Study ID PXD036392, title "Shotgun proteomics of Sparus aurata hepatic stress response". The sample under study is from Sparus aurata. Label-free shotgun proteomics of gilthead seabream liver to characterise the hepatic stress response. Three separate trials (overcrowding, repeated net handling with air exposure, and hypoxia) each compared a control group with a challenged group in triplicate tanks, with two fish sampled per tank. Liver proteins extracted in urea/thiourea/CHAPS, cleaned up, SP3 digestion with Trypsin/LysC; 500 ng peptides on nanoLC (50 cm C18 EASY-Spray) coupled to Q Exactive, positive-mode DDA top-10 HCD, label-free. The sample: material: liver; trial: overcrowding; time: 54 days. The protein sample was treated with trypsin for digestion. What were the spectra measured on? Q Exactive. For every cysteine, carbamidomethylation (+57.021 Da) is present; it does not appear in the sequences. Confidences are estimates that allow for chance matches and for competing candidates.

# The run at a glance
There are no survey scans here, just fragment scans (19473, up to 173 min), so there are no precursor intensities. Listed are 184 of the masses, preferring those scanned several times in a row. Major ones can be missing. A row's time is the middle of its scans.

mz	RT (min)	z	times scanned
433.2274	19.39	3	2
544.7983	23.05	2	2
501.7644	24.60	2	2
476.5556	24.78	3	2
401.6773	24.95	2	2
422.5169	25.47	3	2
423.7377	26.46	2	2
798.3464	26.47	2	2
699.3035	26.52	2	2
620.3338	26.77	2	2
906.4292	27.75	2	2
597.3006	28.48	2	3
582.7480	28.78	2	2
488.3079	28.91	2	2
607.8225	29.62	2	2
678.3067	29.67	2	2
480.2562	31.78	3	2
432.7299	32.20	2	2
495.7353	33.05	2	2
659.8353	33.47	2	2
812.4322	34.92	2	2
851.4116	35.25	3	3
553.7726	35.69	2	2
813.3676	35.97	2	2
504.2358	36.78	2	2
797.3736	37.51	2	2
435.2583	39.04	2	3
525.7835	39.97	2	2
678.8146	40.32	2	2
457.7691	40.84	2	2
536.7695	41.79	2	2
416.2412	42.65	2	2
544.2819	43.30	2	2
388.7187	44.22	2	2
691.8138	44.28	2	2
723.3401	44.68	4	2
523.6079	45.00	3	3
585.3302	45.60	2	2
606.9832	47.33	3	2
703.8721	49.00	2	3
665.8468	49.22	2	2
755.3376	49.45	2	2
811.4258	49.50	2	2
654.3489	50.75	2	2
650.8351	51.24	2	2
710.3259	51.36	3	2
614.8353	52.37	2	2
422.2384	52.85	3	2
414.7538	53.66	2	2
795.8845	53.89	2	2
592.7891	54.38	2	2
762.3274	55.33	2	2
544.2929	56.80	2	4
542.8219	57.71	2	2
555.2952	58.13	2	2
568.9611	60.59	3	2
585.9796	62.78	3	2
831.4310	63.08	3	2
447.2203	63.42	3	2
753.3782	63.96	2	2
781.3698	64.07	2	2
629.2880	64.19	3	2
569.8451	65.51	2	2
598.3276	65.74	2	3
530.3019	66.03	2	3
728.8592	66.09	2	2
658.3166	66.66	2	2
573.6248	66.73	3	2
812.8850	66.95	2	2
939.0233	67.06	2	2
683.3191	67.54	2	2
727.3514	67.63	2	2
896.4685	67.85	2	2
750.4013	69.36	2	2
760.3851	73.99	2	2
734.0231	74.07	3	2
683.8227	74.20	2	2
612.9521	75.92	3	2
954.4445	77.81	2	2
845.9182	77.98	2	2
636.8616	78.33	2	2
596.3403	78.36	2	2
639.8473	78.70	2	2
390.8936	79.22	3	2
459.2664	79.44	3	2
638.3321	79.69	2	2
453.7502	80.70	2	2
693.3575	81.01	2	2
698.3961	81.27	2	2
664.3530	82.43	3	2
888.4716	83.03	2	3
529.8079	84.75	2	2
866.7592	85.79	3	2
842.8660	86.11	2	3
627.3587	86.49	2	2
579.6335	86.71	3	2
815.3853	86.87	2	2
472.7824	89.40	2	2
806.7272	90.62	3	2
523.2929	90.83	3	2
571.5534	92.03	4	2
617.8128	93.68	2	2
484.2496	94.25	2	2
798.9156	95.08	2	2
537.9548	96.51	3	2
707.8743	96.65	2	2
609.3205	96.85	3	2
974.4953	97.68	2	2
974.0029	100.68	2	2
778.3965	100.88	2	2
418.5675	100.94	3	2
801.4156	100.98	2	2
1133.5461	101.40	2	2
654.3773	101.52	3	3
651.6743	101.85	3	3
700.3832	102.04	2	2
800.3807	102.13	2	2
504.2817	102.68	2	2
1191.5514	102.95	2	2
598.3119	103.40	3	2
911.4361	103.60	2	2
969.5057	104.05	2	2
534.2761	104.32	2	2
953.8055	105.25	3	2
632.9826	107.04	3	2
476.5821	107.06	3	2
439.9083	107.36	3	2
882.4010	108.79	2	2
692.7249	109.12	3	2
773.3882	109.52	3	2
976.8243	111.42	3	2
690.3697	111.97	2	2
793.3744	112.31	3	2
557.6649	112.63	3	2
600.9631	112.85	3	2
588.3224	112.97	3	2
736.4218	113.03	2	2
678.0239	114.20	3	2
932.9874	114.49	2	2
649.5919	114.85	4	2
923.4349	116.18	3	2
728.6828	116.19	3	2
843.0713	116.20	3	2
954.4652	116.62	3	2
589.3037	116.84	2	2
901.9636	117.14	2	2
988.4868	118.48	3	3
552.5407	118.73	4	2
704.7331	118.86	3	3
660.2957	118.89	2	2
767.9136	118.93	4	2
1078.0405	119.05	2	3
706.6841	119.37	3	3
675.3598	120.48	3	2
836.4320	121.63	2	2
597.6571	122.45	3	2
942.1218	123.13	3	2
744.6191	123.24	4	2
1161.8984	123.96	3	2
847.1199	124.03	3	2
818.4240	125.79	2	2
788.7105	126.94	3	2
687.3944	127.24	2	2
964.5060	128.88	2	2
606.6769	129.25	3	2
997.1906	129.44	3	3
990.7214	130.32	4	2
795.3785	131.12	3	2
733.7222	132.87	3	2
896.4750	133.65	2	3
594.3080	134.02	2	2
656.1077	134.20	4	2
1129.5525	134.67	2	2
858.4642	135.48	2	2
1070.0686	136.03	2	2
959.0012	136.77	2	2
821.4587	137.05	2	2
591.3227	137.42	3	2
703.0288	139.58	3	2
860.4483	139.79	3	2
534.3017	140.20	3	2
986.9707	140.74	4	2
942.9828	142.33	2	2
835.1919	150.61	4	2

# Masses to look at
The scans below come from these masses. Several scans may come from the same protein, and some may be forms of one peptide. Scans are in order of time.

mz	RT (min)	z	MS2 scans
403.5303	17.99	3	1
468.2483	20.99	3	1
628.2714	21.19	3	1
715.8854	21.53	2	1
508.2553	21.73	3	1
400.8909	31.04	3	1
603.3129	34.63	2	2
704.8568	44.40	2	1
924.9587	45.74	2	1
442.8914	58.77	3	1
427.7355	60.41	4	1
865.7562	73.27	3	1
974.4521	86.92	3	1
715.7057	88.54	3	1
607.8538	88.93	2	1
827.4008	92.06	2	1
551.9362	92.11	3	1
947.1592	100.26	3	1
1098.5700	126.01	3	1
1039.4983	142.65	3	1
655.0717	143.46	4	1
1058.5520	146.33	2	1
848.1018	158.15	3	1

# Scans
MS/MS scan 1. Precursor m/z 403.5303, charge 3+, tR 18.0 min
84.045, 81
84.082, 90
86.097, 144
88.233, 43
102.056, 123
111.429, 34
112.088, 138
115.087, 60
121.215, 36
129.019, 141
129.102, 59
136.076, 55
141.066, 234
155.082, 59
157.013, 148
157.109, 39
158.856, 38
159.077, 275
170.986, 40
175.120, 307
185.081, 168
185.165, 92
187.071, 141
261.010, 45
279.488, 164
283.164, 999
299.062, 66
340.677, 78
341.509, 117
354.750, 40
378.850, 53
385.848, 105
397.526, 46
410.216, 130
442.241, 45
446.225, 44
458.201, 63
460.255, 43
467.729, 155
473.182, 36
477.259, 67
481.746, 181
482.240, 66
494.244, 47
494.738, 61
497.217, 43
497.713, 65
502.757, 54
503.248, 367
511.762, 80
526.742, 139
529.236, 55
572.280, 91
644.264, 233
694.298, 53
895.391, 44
Assignments:
- y1, 175.120
- y4^2, 283.164
- y5^2, 340.677
- y8^2, 511.762
- y8^3, 341.509
- b2, 187.071
- b5, 529.236
- b6, 644.264
- y1-H2O, 157.109
- y3-NH3, 477.259
- y6-NH3^2, 410.216
- y7-NH3^2, 467.729
- y8-H2O^2, 502.757
- y8-NH3^2, 503.248
- a2, 159.077
- parent-H2O^3, 397.526
- internal-ADRD, 458.201
- immonium E-H2O, 84.045
- immonium E, 102.056
- immonium R-NH3, 112.088
- immonium Y, 136.076
Rank 1: GEADRDAYRR 90%
Source protein: Ribosomal protein S10 (RPS10, A0A671YT25)

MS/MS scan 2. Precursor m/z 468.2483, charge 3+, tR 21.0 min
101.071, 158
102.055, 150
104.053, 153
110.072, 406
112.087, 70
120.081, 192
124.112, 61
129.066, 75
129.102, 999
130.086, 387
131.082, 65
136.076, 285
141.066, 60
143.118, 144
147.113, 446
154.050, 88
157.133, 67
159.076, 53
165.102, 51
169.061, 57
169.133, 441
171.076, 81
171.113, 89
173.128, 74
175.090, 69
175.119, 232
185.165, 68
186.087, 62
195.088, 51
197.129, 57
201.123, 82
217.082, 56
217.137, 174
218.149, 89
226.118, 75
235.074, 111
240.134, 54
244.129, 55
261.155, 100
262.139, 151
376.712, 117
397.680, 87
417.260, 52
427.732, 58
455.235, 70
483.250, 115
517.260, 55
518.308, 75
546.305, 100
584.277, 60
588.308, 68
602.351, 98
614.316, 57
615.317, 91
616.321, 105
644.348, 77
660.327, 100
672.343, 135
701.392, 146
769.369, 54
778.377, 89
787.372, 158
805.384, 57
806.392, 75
Assignments:
- y1, 147.113
- b2, 261.155
- b3, 417.260
- b4, 546.305
- b8^2, 483.250
- y1-H2O, 129.102
- y1-NH3, 130.086
- a4, 518.308
- immonium Q, 101.071
- immonium E, 102.055
- immonium H, 110.072
- immonium R-NH3, 112.087
- immonium F, 120.081
- immonium Y, 136.076
Rank 1: FLREPHGQYQK 90%
Source protein: CD59 glycoprotein-like (ly97.3, A0A671XKD6)

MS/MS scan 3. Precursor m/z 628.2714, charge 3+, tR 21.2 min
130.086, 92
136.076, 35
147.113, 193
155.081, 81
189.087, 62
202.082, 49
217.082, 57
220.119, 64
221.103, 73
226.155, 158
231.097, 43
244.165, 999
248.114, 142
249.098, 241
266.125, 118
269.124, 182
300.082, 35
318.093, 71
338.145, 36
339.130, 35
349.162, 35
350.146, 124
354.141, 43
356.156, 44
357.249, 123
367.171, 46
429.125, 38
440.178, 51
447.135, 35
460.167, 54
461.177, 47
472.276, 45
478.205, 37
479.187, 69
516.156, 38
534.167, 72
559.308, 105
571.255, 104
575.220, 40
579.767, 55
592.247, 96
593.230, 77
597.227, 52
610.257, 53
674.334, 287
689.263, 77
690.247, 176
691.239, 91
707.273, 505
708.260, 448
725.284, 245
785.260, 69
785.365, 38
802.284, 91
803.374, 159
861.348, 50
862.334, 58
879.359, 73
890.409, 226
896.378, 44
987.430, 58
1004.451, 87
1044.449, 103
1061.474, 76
Assignments:
- y1, 147.113
- y2, 244.165
- y3, 357.249
- y4, 472.276
- y5, 559.308
- y6, 674.334
- y7, 803.374
- y8, 890.409
- y9, 1004.451
- y10, 1061.474
- y11^2, 579.767
- b2, 266.125
- b3, 367.171
- b5, 610.257
- b6, 725.284
- b8, 879.359
- b8^2, 440.178
- y1-NH3, 130.086
- y2-H2O, 226.155
- y7-H2O, 785.365
- y9-NH3, 987.430
- y10-NH3, 1044.449
- y11-NH3^2, 571.255
- b2-H2O, 248.114
- b2-NH3, 249.098
- b3-H2O, 349.162
- b3-NH3, 350.146
- b4-H2O, 478.205
- b4-NH3, 479.187
- b5-H2O, 592.247
- b5-NH3, 593.230
- b6-H2O, 707.273
- b6-NH3, 708.260
- b6-H2O^2, 354.141
- b8-H2O, 861.348
- b8-NH3, 862.334
- internal-PG, 155.081
- internal-SE-CO, 189.087
- internal-NS, 202.082
- internal-SE, 217.082
- internal-TE, 231.097
- internal-PGN, 269.124
- internal-DSD-H2O, 300.082
- internal-DSD, 318.093
- internal-PGNS, 356.156
- internal-EDSD, 447.135
- internal-TEND, 460.167
Rank 1: QHTENDPGNSEDSDIPK 99%
Source protein: Thioredoxin-like 1 (TXNL1, A0A671V7N9)

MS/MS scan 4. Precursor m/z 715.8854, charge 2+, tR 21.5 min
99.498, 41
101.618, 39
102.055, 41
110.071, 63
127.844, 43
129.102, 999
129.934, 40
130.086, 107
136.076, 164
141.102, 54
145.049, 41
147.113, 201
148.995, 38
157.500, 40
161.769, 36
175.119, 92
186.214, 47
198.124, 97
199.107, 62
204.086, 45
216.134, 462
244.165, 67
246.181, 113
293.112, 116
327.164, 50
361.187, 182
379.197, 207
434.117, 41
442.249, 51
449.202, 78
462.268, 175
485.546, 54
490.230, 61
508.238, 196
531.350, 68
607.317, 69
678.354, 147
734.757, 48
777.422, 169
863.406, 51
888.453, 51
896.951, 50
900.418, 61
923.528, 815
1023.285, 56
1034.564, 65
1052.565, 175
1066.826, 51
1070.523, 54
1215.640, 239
Assignments:
- y1, 147.113
- y2, 246.181
- y5, 531.350
- y9, 923.528
- y9^2, 462.268
- y10, 1052.565
- y11, 1215.640
- b2, 216.134
- b3, 379.197
- b4, 508.238
- b8, 900.418
- y1-H2O, 129.102
- y1-NH3, 130.086
- y10-H2O, 1034.564
- b2-H2O, 198.124
- b2-NH3, 199.107
- b3-H2O, 361.187
- b4-H2O, 490.230
- internal-YE, 293.112
- internal-PASHTL, 607.317
- immonium E, 102.055
- immonium H, 110.071
- immonium Y, 136.076
Rank 1: SKYEPASHTLAVK 99%
Source protein: Protein disulfide-isomerase A4 (PDIA4, A0A671WKI0)

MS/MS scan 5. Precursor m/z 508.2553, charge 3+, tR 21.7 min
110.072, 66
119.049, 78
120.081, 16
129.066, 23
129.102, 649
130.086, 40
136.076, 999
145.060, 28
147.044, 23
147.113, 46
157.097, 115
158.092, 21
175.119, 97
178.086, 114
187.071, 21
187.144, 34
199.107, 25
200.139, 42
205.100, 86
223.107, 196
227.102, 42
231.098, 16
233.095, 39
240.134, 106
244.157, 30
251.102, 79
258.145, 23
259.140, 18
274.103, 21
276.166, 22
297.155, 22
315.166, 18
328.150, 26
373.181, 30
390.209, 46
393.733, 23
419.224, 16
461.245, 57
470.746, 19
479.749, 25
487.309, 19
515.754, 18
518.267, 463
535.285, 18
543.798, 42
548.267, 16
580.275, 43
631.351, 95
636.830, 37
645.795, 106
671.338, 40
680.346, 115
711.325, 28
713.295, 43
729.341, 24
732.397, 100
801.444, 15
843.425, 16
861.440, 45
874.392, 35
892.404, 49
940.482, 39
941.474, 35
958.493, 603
Assignments:
- y1, 175.119
- y2, 276.166
- y3, 390.209
- y4, 461.245
- y5, 518.267
- y6, 631.351
- y7, 732.397
- y8, 861.440
- y9, 958.493
- y9^2, 479.749
- y10^2, 543.798
- y12^2, 636.830
- y13^2, 680.346
- b2, 251.102
- b8, 892.404
- y1-NH3, 158.092
- y2-NH3, 259.140
- y3-NH3, 373.181
- y8-H2O, 843.425
- y9-H2O, 940.482
- y9-NH3, 941.474
- y9-H2O^2, 470.746
- y10-NH3^2, 535.285
- y13-H2O^2, 671.338
- b2-H2O, 233.095
- b8-H2O, 874.392
- a2, 223.107
- internal-GA, 129.066
- internal-SG, 145.060
- internal-GE, 187.071
- internal-PE-CO, 199.107
- internal-PE, 227.102
- internal-ET, 231.098
- internal-EK-H2O, 240.134
- internal-EK, 258.145
- internal-SGE, 274.103
- internal-GEK-H2O, 297.155
- internal-GEK, 315.166
- internal-PET, 328.150
- immonium Y, 136.076
Rank 1: YSGEKPETLGANTR 99%
Source protein: a variant or close relative of UDP-glucuronosyltransferase (LOC115582280, A0A671U3P6)

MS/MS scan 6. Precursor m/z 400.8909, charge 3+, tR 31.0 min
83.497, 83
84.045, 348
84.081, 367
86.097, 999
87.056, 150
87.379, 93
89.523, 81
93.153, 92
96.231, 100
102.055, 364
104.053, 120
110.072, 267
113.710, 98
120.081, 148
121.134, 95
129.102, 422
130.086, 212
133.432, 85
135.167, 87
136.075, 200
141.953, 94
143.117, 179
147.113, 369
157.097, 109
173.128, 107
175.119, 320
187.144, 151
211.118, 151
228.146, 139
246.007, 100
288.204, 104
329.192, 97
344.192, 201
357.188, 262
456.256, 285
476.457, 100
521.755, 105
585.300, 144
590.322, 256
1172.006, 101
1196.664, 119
Assignments:
- y1, 147.113
- y3^2, 187.144
- b2, 228.146
- b3, 357.188
- b4, 456.256
- b5, 585.300
- y1-H2O, 129.102
- y1-NH3, 130.086
- b2-NH3, 211.118
- a3, 329.192
- immonium E-H2O, 84.045
- immonium K-NH3, 84.081
- immonium L/I, 86.097
- immonium N, 87.056
- immonium E, 102.055
Rank 1: AREVEENLLK 99%
Source protein: Ezrin a (EZR, A0A671WU50)

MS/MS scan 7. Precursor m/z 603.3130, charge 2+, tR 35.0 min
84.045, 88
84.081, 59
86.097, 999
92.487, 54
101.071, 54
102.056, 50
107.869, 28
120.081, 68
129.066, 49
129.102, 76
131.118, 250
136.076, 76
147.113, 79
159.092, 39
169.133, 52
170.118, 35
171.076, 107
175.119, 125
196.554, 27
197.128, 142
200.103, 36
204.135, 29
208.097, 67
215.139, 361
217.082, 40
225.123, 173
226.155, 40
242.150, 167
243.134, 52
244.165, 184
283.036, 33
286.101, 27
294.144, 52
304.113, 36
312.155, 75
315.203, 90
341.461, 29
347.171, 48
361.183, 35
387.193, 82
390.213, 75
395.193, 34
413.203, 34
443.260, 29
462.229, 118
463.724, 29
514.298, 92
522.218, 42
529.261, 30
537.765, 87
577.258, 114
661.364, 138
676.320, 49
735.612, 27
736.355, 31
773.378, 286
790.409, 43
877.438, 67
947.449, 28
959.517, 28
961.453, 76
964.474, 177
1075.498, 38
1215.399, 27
Assignments:
- y1, 147.113
- y2, 244.165
- y3, 315.203
- y4, 443.260
- y5, 514.298
- y6, 661.364
- y7, 790.409
- y8, 877.438
- y9, 964.474
- b2, 242.150
- y1-H2O, 129.102
- y2-H2O, 226.155
- y7-NH3, 773.378
- y7-NH3^2, 387.193
- y9-NH3, 947.449
- y10-NH3, 1075.498
- y10-H2O^2, 537.765
- b2-NH3, 225.123
- b3-NH3, 312.155
- internal-AQ, 200.103
- internal-SE, 217.082
- internal-SSE-H2O, 286.101
- internal-SSE, 304.113
- internal-FAQ, 347.171
- immonium E-H2O, 84.045
- immonium K-NH3, 84.081
- immonium L/I, 86.097
- immonium Q, 101.071
- immonium E, 102.056
- immonium F, 120.081
Rank 1: IQSSEFAQAPK 99%
Source protein: Thioredoxin-like 1 (TXNL1, A0A671V7N9)
Probably co-isolated: EISTPVDTADR/2 at m/z 602.30, with y1 175.119, b2 243.134, y3 361.183, y4 462.229, y5 577.258, y9 961.453

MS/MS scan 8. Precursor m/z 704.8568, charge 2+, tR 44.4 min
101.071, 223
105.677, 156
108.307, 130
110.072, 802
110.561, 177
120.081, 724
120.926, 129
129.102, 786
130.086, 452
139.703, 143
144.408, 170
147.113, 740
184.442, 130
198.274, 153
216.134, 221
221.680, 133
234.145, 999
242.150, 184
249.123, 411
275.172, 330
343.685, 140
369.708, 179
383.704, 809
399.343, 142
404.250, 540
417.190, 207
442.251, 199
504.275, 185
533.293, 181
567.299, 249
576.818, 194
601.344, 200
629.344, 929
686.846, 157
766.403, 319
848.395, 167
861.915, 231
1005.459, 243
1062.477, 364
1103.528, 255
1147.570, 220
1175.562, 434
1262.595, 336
Assignments:
- y1, 147.113
- y2, 234.145
- y4, 404.250
- y5, 533.293
- b9, 1005.459
- b10, 1062.477
- b11, 1175.562
- b12, 1262.595
- y1-H2O, 129.102
- y1-NH3, 130.086
- y2-H2O, 216.134
- y6-NH3, 629.344
- a2, 249.123
- a11, 1147.570
- immonium F, 120.081
Rank 1: FEGGDRTLEGLSK 90%
Source protein: Protein disulfide-isomerase A4 (PDIA4, A0A671WKI0)

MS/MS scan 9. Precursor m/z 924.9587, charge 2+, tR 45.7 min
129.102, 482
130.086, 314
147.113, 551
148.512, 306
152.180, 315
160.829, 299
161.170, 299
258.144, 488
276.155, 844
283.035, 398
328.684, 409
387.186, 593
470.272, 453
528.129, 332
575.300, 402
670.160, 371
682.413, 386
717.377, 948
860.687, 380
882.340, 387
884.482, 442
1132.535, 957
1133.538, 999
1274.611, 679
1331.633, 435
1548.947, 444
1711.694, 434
Assignments:
- y1, 147.113
- y2, 276.155
- y5, 575.300
- y7, 717.377
- b4, 470.272
- b10, 1132.535
- b12, 1274.611
- b13, 1331.633
- y1-H2O, 129.102
- y1-NH3, 130.086
- y2-H2O, 258.144
- y3-H2O, 387.186
- b10 isotope, 1133.538
Rank 1: VRVDQYQGADAAGLEEK 90%
Source protein: Thioredoxin-like 1 (TXNL1, A0A671V7N9)

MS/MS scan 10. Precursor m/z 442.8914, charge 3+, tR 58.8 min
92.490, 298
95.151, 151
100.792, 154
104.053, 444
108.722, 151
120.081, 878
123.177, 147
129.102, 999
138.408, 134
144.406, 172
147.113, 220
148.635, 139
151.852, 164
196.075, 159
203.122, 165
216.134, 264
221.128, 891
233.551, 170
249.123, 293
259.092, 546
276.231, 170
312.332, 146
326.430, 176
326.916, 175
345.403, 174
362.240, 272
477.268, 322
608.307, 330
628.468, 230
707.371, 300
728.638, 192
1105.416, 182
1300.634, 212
Assignments:
- y1, 147.113
- y3, 362.240
- y4, 477.268
- y5, 608.307
- y6, 707.371
- b2, 249.123
- y1-H2O, 129.102
- a2, 221.128
- internal-SK, 216.134
- internal-EE, 259.092
- immonium M, 104.053
- immonium F, 120.081
Rank 1: TFEEIVMDSKK 99%
Source protein: Protein disulfide-isomerase A4 (PDIA4, A0A671WKI0)

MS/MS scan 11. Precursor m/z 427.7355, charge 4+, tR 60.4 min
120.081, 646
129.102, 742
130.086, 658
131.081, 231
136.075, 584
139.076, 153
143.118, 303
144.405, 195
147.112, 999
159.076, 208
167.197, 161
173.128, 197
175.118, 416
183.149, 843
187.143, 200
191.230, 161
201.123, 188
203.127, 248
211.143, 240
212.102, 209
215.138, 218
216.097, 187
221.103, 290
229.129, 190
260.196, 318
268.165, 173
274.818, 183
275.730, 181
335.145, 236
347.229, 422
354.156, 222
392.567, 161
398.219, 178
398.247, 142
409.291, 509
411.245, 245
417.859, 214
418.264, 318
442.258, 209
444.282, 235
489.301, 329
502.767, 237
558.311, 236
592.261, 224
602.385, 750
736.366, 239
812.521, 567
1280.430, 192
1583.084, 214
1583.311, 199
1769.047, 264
Assignments:
- y1, 147.112
- y2, 260.196
- y3, 347.229
- y4, 418.264
- y5, 489.301
- y6, 602.385
- y8, 812.521
- b2, 159.076
- y1-H2O, 129.102
- y1-NH3, 130.086
- y4-NH3^2, 201.123
- y8-NH3^2, 398.247
- a2, 131.081
- immonium F, 120.081
Rank 1: ASQHTFSHPLLAASLK 99%
Source protein: Transducin beta like 2 (TBL2, A0A671YB65)

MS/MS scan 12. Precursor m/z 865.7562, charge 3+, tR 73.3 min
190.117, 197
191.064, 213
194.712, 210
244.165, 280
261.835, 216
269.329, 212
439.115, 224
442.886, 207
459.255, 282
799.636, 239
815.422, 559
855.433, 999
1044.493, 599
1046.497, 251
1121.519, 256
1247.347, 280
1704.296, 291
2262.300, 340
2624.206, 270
Assignments:
- y2, 244.165
- y4, 459.255
- y8, 815.422
- y10, 1044.493
- b7, 855.433
Rank 1: QRAEIQEPEELEVNDGALDTNPK 60%; else other 40%
Source protein: glycogenin glucosyltransferase (gyg2, A0A671YCY6), if the peptide is right

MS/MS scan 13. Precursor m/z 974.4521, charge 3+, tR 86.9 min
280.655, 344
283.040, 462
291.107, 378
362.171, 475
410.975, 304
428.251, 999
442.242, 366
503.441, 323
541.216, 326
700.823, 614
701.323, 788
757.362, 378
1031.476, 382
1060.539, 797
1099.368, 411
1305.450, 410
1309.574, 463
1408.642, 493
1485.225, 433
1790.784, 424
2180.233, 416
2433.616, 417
Assignments:
- y4, 428.251
- y10, 1031.476
- y12, 1309.574
- y13, 1408.642
- b3, 362.171
- b12^2, 700.823
- b13^2, 757.362
- b12^2 isotope, 701.323
Rank 1: VFDYNGPREQHGIVDYMSEQAGPPSK 60%; else other 40%
Source protein: Protein disulfide-isomerase A4 (PDIA4, A0A671WKI0), if the peptide is right

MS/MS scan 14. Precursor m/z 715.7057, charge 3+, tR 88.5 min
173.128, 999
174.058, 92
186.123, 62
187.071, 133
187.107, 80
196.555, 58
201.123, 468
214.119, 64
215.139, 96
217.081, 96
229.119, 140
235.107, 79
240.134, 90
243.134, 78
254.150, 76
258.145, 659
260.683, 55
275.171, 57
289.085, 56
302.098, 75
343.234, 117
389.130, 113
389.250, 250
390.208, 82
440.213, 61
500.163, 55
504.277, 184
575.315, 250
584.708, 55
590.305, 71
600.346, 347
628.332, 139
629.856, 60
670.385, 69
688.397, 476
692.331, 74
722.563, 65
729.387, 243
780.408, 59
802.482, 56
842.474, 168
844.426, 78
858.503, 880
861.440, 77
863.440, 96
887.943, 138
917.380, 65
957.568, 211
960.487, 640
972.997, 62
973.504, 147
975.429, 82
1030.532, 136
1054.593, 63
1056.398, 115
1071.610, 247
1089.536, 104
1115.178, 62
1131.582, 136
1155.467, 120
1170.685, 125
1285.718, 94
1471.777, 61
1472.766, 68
Assignments:
- y4, 389.250
- y5, 504.277
- y6, 575.315
- y7, 688.397
- y9, 858.503
- y10, 957.568
- y11, 1071.610
- y12, 1170.685
- y13, 1285.718
- y15, 1471.777
- y17^2, 844.426
- y18^2, 887.943
- y20^2, 972.997
- b2, 201.123
- b3, 258.145
- b10, 975.429
- y7-H2O, 670.385
- y11-NH3, 1054.593
- b3-H2O, 240.134
- a2, 173.128
- internal-GK, 186.123
- internal-GE, 187.071
- internal-VN, 214.119
- internal-SE, 217.081
- internal-GED, 302.098
- internal-SGED, 389.130
Rank 1: SLGLSESGEDVNVGILADGGKK 99%
Source protein: Protein disulfide-isomerase A4 (PDIA4, A0A671WKI0)

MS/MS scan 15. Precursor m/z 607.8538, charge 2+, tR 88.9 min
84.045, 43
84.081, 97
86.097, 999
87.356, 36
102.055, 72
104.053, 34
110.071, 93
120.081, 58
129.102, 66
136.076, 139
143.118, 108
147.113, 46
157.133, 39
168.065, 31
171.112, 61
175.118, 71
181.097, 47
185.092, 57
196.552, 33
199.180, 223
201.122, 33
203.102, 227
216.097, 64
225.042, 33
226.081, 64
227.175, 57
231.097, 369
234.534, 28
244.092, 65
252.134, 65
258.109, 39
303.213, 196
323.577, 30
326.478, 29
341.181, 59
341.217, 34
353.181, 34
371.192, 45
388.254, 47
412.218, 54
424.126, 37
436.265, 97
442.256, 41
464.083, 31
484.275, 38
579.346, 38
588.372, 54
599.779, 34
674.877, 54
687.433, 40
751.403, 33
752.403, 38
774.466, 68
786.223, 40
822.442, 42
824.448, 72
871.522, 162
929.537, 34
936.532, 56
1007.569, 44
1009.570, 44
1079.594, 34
Assignments:
- y1, 147.113
- y3, 388.254
- y5, 588.372
- y6, 687.433
- y7, 774.466
- y8, 871.522
- y8^2, 436.265
- b2, 231.097
- y1-H2O, 129.102
- a2, 203.102
- internal-PS, 185.092
- internal-LL-CO, 199.180
- internal-SL, 201.122
- internal-LL, 227.175
- internal-PSVS, 371.192
- internal-PSVSL, 484.275
- immonium E-H2O, 84.045
- immonium K-NH3, 84.081
- immonium L/I, 86.097
- immonium E, 102.055
Rank 1: TELPSVSLLQK 99%
Source protein: MHC class I alpha antigen (Spau-UAA, Q38LF7)

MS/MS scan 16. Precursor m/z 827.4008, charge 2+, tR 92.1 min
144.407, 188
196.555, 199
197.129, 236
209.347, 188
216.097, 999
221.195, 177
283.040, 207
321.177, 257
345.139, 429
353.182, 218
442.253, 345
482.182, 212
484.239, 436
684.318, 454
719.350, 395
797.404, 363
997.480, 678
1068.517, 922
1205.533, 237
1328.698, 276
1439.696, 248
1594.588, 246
Assignments:
- y3, 321.177
- y4, 484.239
- y6, 684.318
- y7, 797.404
- y9, 997.480
- y10, 1068.517
- b2, 216.097
- b3, 345.139
Rank 1: SQEQLAAELAEYSSK 99%
Source protein: Ezrin a (EZR, A0A671WU50)

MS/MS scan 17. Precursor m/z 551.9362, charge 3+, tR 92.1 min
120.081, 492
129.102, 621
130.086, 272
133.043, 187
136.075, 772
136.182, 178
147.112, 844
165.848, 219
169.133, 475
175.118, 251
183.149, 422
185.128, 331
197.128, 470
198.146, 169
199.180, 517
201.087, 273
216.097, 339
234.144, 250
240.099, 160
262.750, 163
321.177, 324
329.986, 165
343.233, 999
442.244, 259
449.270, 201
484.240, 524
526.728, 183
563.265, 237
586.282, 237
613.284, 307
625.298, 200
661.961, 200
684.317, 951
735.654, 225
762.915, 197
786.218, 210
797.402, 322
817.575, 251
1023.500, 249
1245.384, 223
The same neutral mass as scan 16, in a different charge state and at about the same time. The peaks in common include scan 16's b2, y3, y4, y6 and y7.
Assignments:
- y1, 147.112
- y2, 234.144
- y3, 321.177
- y4, 484.240
- y5, 613.284
- y6, 684.317
- y7, 797.402
- b2, 216.097
- b5, 586.282
- y1-H2O, 129.102
- y1-NH3, 130.086
- b10-H2O, 1023.500
- immonium Y, 136.075
Rank 1: SQEQLAAELAEYSSK 99%
Source protein: Ezrin a (EZR, A0A671WU50)

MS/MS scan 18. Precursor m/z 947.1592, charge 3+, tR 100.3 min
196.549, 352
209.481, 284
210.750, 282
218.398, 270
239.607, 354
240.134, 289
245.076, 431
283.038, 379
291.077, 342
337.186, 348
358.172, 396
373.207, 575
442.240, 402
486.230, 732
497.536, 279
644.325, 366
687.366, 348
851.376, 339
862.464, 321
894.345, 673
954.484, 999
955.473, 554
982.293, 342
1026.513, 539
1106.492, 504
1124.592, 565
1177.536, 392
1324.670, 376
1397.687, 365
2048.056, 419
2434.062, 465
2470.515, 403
Assignments:
- y3, 373.207
- y6, 644.325
- y9, 954.484
- y11, 1124.592
- y13, 1324.670
- b4, 358.172
- b5, 486.230
- internal-PAA, 240.134
- internal-PAPA, 337.186
Rank 1: AANTQPAAVPAPAAAAAAAEVAPVNGVDPEK 60%; else other 40%
Source protein: Methionine--tRNA ligase, cytoplasmic (MARS1, A0A671Y775), if the peptide is right

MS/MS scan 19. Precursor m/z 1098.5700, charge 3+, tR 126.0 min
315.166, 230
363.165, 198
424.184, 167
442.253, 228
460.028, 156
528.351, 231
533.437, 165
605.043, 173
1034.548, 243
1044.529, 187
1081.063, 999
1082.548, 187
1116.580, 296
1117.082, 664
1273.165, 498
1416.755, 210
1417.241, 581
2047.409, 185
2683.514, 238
Assignments:
- y10, 1034.548
- y21^2, 1081.063
- y22^2, 1116.580
- y25^2, 1273.165
- y28^2, 1416.755
- b4, 363.165
- b29^2, 1417.241
- b11-H2O, 1044.529
- internal-QSV, 315.166
- y22^2 isotope, 1117.082
Rank 1: FSGAVSSLAELAPGTSFRPVLGDTSVSAQSVQK 60%; else other 40%
Source protein: 2-oxoadipate dehydrogenase complex component E1 (DHTKD1, A0A671UUT2), if the peptide is right

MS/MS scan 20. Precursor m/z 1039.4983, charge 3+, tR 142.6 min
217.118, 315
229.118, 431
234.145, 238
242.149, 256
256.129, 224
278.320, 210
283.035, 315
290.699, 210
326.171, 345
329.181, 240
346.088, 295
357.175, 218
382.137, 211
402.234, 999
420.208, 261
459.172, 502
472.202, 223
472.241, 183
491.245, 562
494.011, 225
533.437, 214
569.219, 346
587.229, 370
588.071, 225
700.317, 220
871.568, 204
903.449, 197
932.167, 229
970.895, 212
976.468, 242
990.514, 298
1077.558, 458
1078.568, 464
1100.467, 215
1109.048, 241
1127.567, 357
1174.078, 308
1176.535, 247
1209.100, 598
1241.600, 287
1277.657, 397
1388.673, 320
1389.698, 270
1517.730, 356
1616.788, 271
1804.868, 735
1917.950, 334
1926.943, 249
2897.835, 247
Assignments:
- y4, 420.208
- y5, 491.245
- y10, 990.514
- y11, 1127.567
- y12, 1241.600
- y13, 1388.673
- y14, 1517.730
- y15, 1616.788
- y17, 1804.868
- y18, 1917.950
- y21^2, 1109.048
- y23^2, 1209.100
- b3, 242.149
- b4, 357.175
- b5, 472.202
- b6, 587.229
- b7, 700.317
- b6-H2O, 569.219
- a4, 329.181
- internal-ID, 229.118
- internal-DDD, 346.088
- internal-IDDD, 459.172
Rank 1: GAIDDDIAEADIISTVEFNHSGELLATGDK 99%
Source protein: Serine/threonine-protein phosphatase 2A 55 kDa regulatory subunit B (A0A671XV86)

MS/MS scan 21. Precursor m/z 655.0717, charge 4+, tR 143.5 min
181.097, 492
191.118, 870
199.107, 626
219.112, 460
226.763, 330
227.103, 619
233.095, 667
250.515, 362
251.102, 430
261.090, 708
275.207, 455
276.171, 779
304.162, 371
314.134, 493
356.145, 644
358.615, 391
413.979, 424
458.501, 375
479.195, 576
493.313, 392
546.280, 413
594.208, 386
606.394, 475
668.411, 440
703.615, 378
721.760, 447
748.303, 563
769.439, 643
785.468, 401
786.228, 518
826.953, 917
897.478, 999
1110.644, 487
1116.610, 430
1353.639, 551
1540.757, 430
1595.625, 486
Assignments:
- y2, 275.207
- y4, 493.313
- y5, 606.394
- y11^2, 668.411
- y13^2, 769.439
- y14^2, 826.953
- b2, 219.112
- b4, 479.195
- a2, 191.118
- internal-EPE, 356.145
Rank 1: FAMEPEEMDSDVLRDFVIAFKK 90%
Source protein: Protein disulfide-isomerase A4 (PDIA4, A0A671WKI0)

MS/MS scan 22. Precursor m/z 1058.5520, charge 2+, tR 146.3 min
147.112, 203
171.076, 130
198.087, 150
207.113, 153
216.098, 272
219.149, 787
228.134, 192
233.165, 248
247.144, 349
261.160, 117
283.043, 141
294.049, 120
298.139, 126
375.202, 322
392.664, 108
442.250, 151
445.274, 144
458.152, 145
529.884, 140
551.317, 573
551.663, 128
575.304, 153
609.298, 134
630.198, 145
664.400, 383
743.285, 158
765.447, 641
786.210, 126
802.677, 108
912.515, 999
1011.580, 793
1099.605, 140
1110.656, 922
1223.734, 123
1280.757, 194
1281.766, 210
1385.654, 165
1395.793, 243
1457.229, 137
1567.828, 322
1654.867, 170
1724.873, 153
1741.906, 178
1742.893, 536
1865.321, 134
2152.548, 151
Assignments:
- y1, 147.112
- y5, 551.317
- y6, 664.400
- y7, 765.447
- y8, 912.515
- y9, 1011.580
- y10, 1110.656
- y11, 1223.734
- y12, 1280.757
- y13, 1395.793
- y15, 1567.828
- y16, 1654.867
- y17, 1741.906
- b2, 247.144
- b3, 375.202
- y17-NH3, 1724.873
- a2, 219.149
- internal-QS-H2O, 198.087
- internal-QS, 216.098
- internal-VQ, 228.134
- internal-FI-CO, 233.165
- internal-FI, 261.160
- y12 isotope, 1281.766
Rank 1: FVQSSGDDGIVVFTLGSFIK 99%
Source protein: UDP-glucuronosyltransferase (LOC115582280, A0A671U3P6)

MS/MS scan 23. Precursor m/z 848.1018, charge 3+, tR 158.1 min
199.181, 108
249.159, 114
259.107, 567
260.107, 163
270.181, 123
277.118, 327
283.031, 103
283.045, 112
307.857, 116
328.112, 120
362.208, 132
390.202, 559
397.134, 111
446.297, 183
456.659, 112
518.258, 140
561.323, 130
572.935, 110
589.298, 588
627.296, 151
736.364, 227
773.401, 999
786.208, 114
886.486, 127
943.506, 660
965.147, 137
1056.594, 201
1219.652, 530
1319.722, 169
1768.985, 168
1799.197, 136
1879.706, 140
Assignments:
- y4, 446.297
- y5, 561.323
- y7, 773.401
- y8, 886.486
- y9, 943.506
- y10, 1056.594
- y11, 1219.652
- b2, 277.118
- b3, 390.202
- b4, 518.258
- b5, 589.298
- b6, 736.364
- b2-H2O, 259.107
- a3, 362.208
- internal-MQ, 260.107
- internal-PDD, 328.112
- internal-PDDSVL, 627.296
Rank 1: (+42.01)-SFIQAFMQQTVYLGLPDDSVLK 99%
Source protein: Annexin (ANXA1, A0A671W6F6)

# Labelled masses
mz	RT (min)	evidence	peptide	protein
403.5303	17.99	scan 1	GEADRDAYRR	RPS10
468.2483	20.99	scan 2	FLREPHGQYQK	ly97.3
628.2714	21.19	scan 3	QHTENDPGNSEDSDIPK	TXNL1
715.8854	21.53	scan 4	SKYEPASHTLAVK	PDIA4
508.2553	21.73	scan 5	YSGEKPETLGANTR	a variant or close relative of UDP-glucuronosyltransferase (A0A671U3P6)
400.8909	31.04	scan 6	AREVEENLLK	EZR
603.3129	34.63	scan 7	IQSSEFAQAPK	TXNL1
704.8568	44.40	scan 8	FEGGDRTLEGLSK	PDIA4
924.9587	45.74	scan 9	VRVDQYQGADAAGLEEK	TXNL1
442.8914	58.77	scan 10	TFEEIVMDSKK	PDIA4
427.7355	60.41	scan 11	ASQHTFSHPLLAASLK	TBL2
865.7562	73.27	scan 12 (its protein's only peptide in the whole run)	QRAEIQEPEELEVNDGALDTNPK (uncertain)	gyg2, if the peptide is right (rests on one peptide)
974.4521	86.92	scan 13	VFDYNGPREQHGIVDYMSEQAGPPSK (uncertain)	PDIA4, if the peptide is right
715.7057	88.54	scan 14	SLGLSESGEDVNVGILADGGKK	PDIA4
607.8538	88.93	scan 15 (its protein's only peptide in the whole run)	TELPSVSLLQK	Spau-UAA (rests on one peptide)
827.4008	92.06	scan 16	SQEQLAAELAEYSSK	EZR
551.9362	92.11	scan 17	SQEQLAAELAEYSSK	EZR
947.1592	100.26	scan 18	AANTQPAAVPAPAAAAAAAEVAPVNGVDPEK (uncertain)	MARS1, if the peptide is right
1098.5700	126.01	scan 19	FSGAVSSLAELAPGTSFRPVLGDTSVSAQSVQK (uncertain)	DHTKD1, if the peptide is right
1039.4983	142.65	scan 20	GAIDDDIAEADIISTVEFNHSGELLATGDK	Serine/threonine-protein phosphatase 2A 55 kDa regulatory subunit B (A0A671XV86)
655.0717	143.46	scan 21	FAMEPEEMDSDVLRDFVIAFKK	PDIA4
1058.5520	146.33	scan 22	FVQSSGDDGIVVFTLGSFIK	UDP-glucuronosyltransferase (A0A671U3P6)
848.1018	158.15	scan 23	(+42.01)-SFIQAFMQQTVYLGLPDDSVLK	ANXA1

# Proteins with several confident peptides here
- Scans 3, 7 and 9: 3 peptides of Thioredoxin-like 1 (TXNL1, A0A671V7N9). These scans cover residues 86-102, 105-121 and 182-192 of its 337 residues.
- Scans 4, 8, 10, 14 and 21: 5 peptides of Protein disulfide-isomerase A4 (PDIA4, A0A671WKI0). These scans cover residues 360-372, 459-502, 529-539 and 612-624 of its 640 residues. Scan 13 may belong here too.
- Scans 5 and 22: 2 peptides of UDP-glucuronosyltransferase (LOC115582280, A0A671U3P6) or of its close relatives.
- Scans 6, 16 and 17: 2 peptides of Ezrin a (EZR, A0A671WU50). These scans cover residues 447-461 and 483-492 of its 614 residues.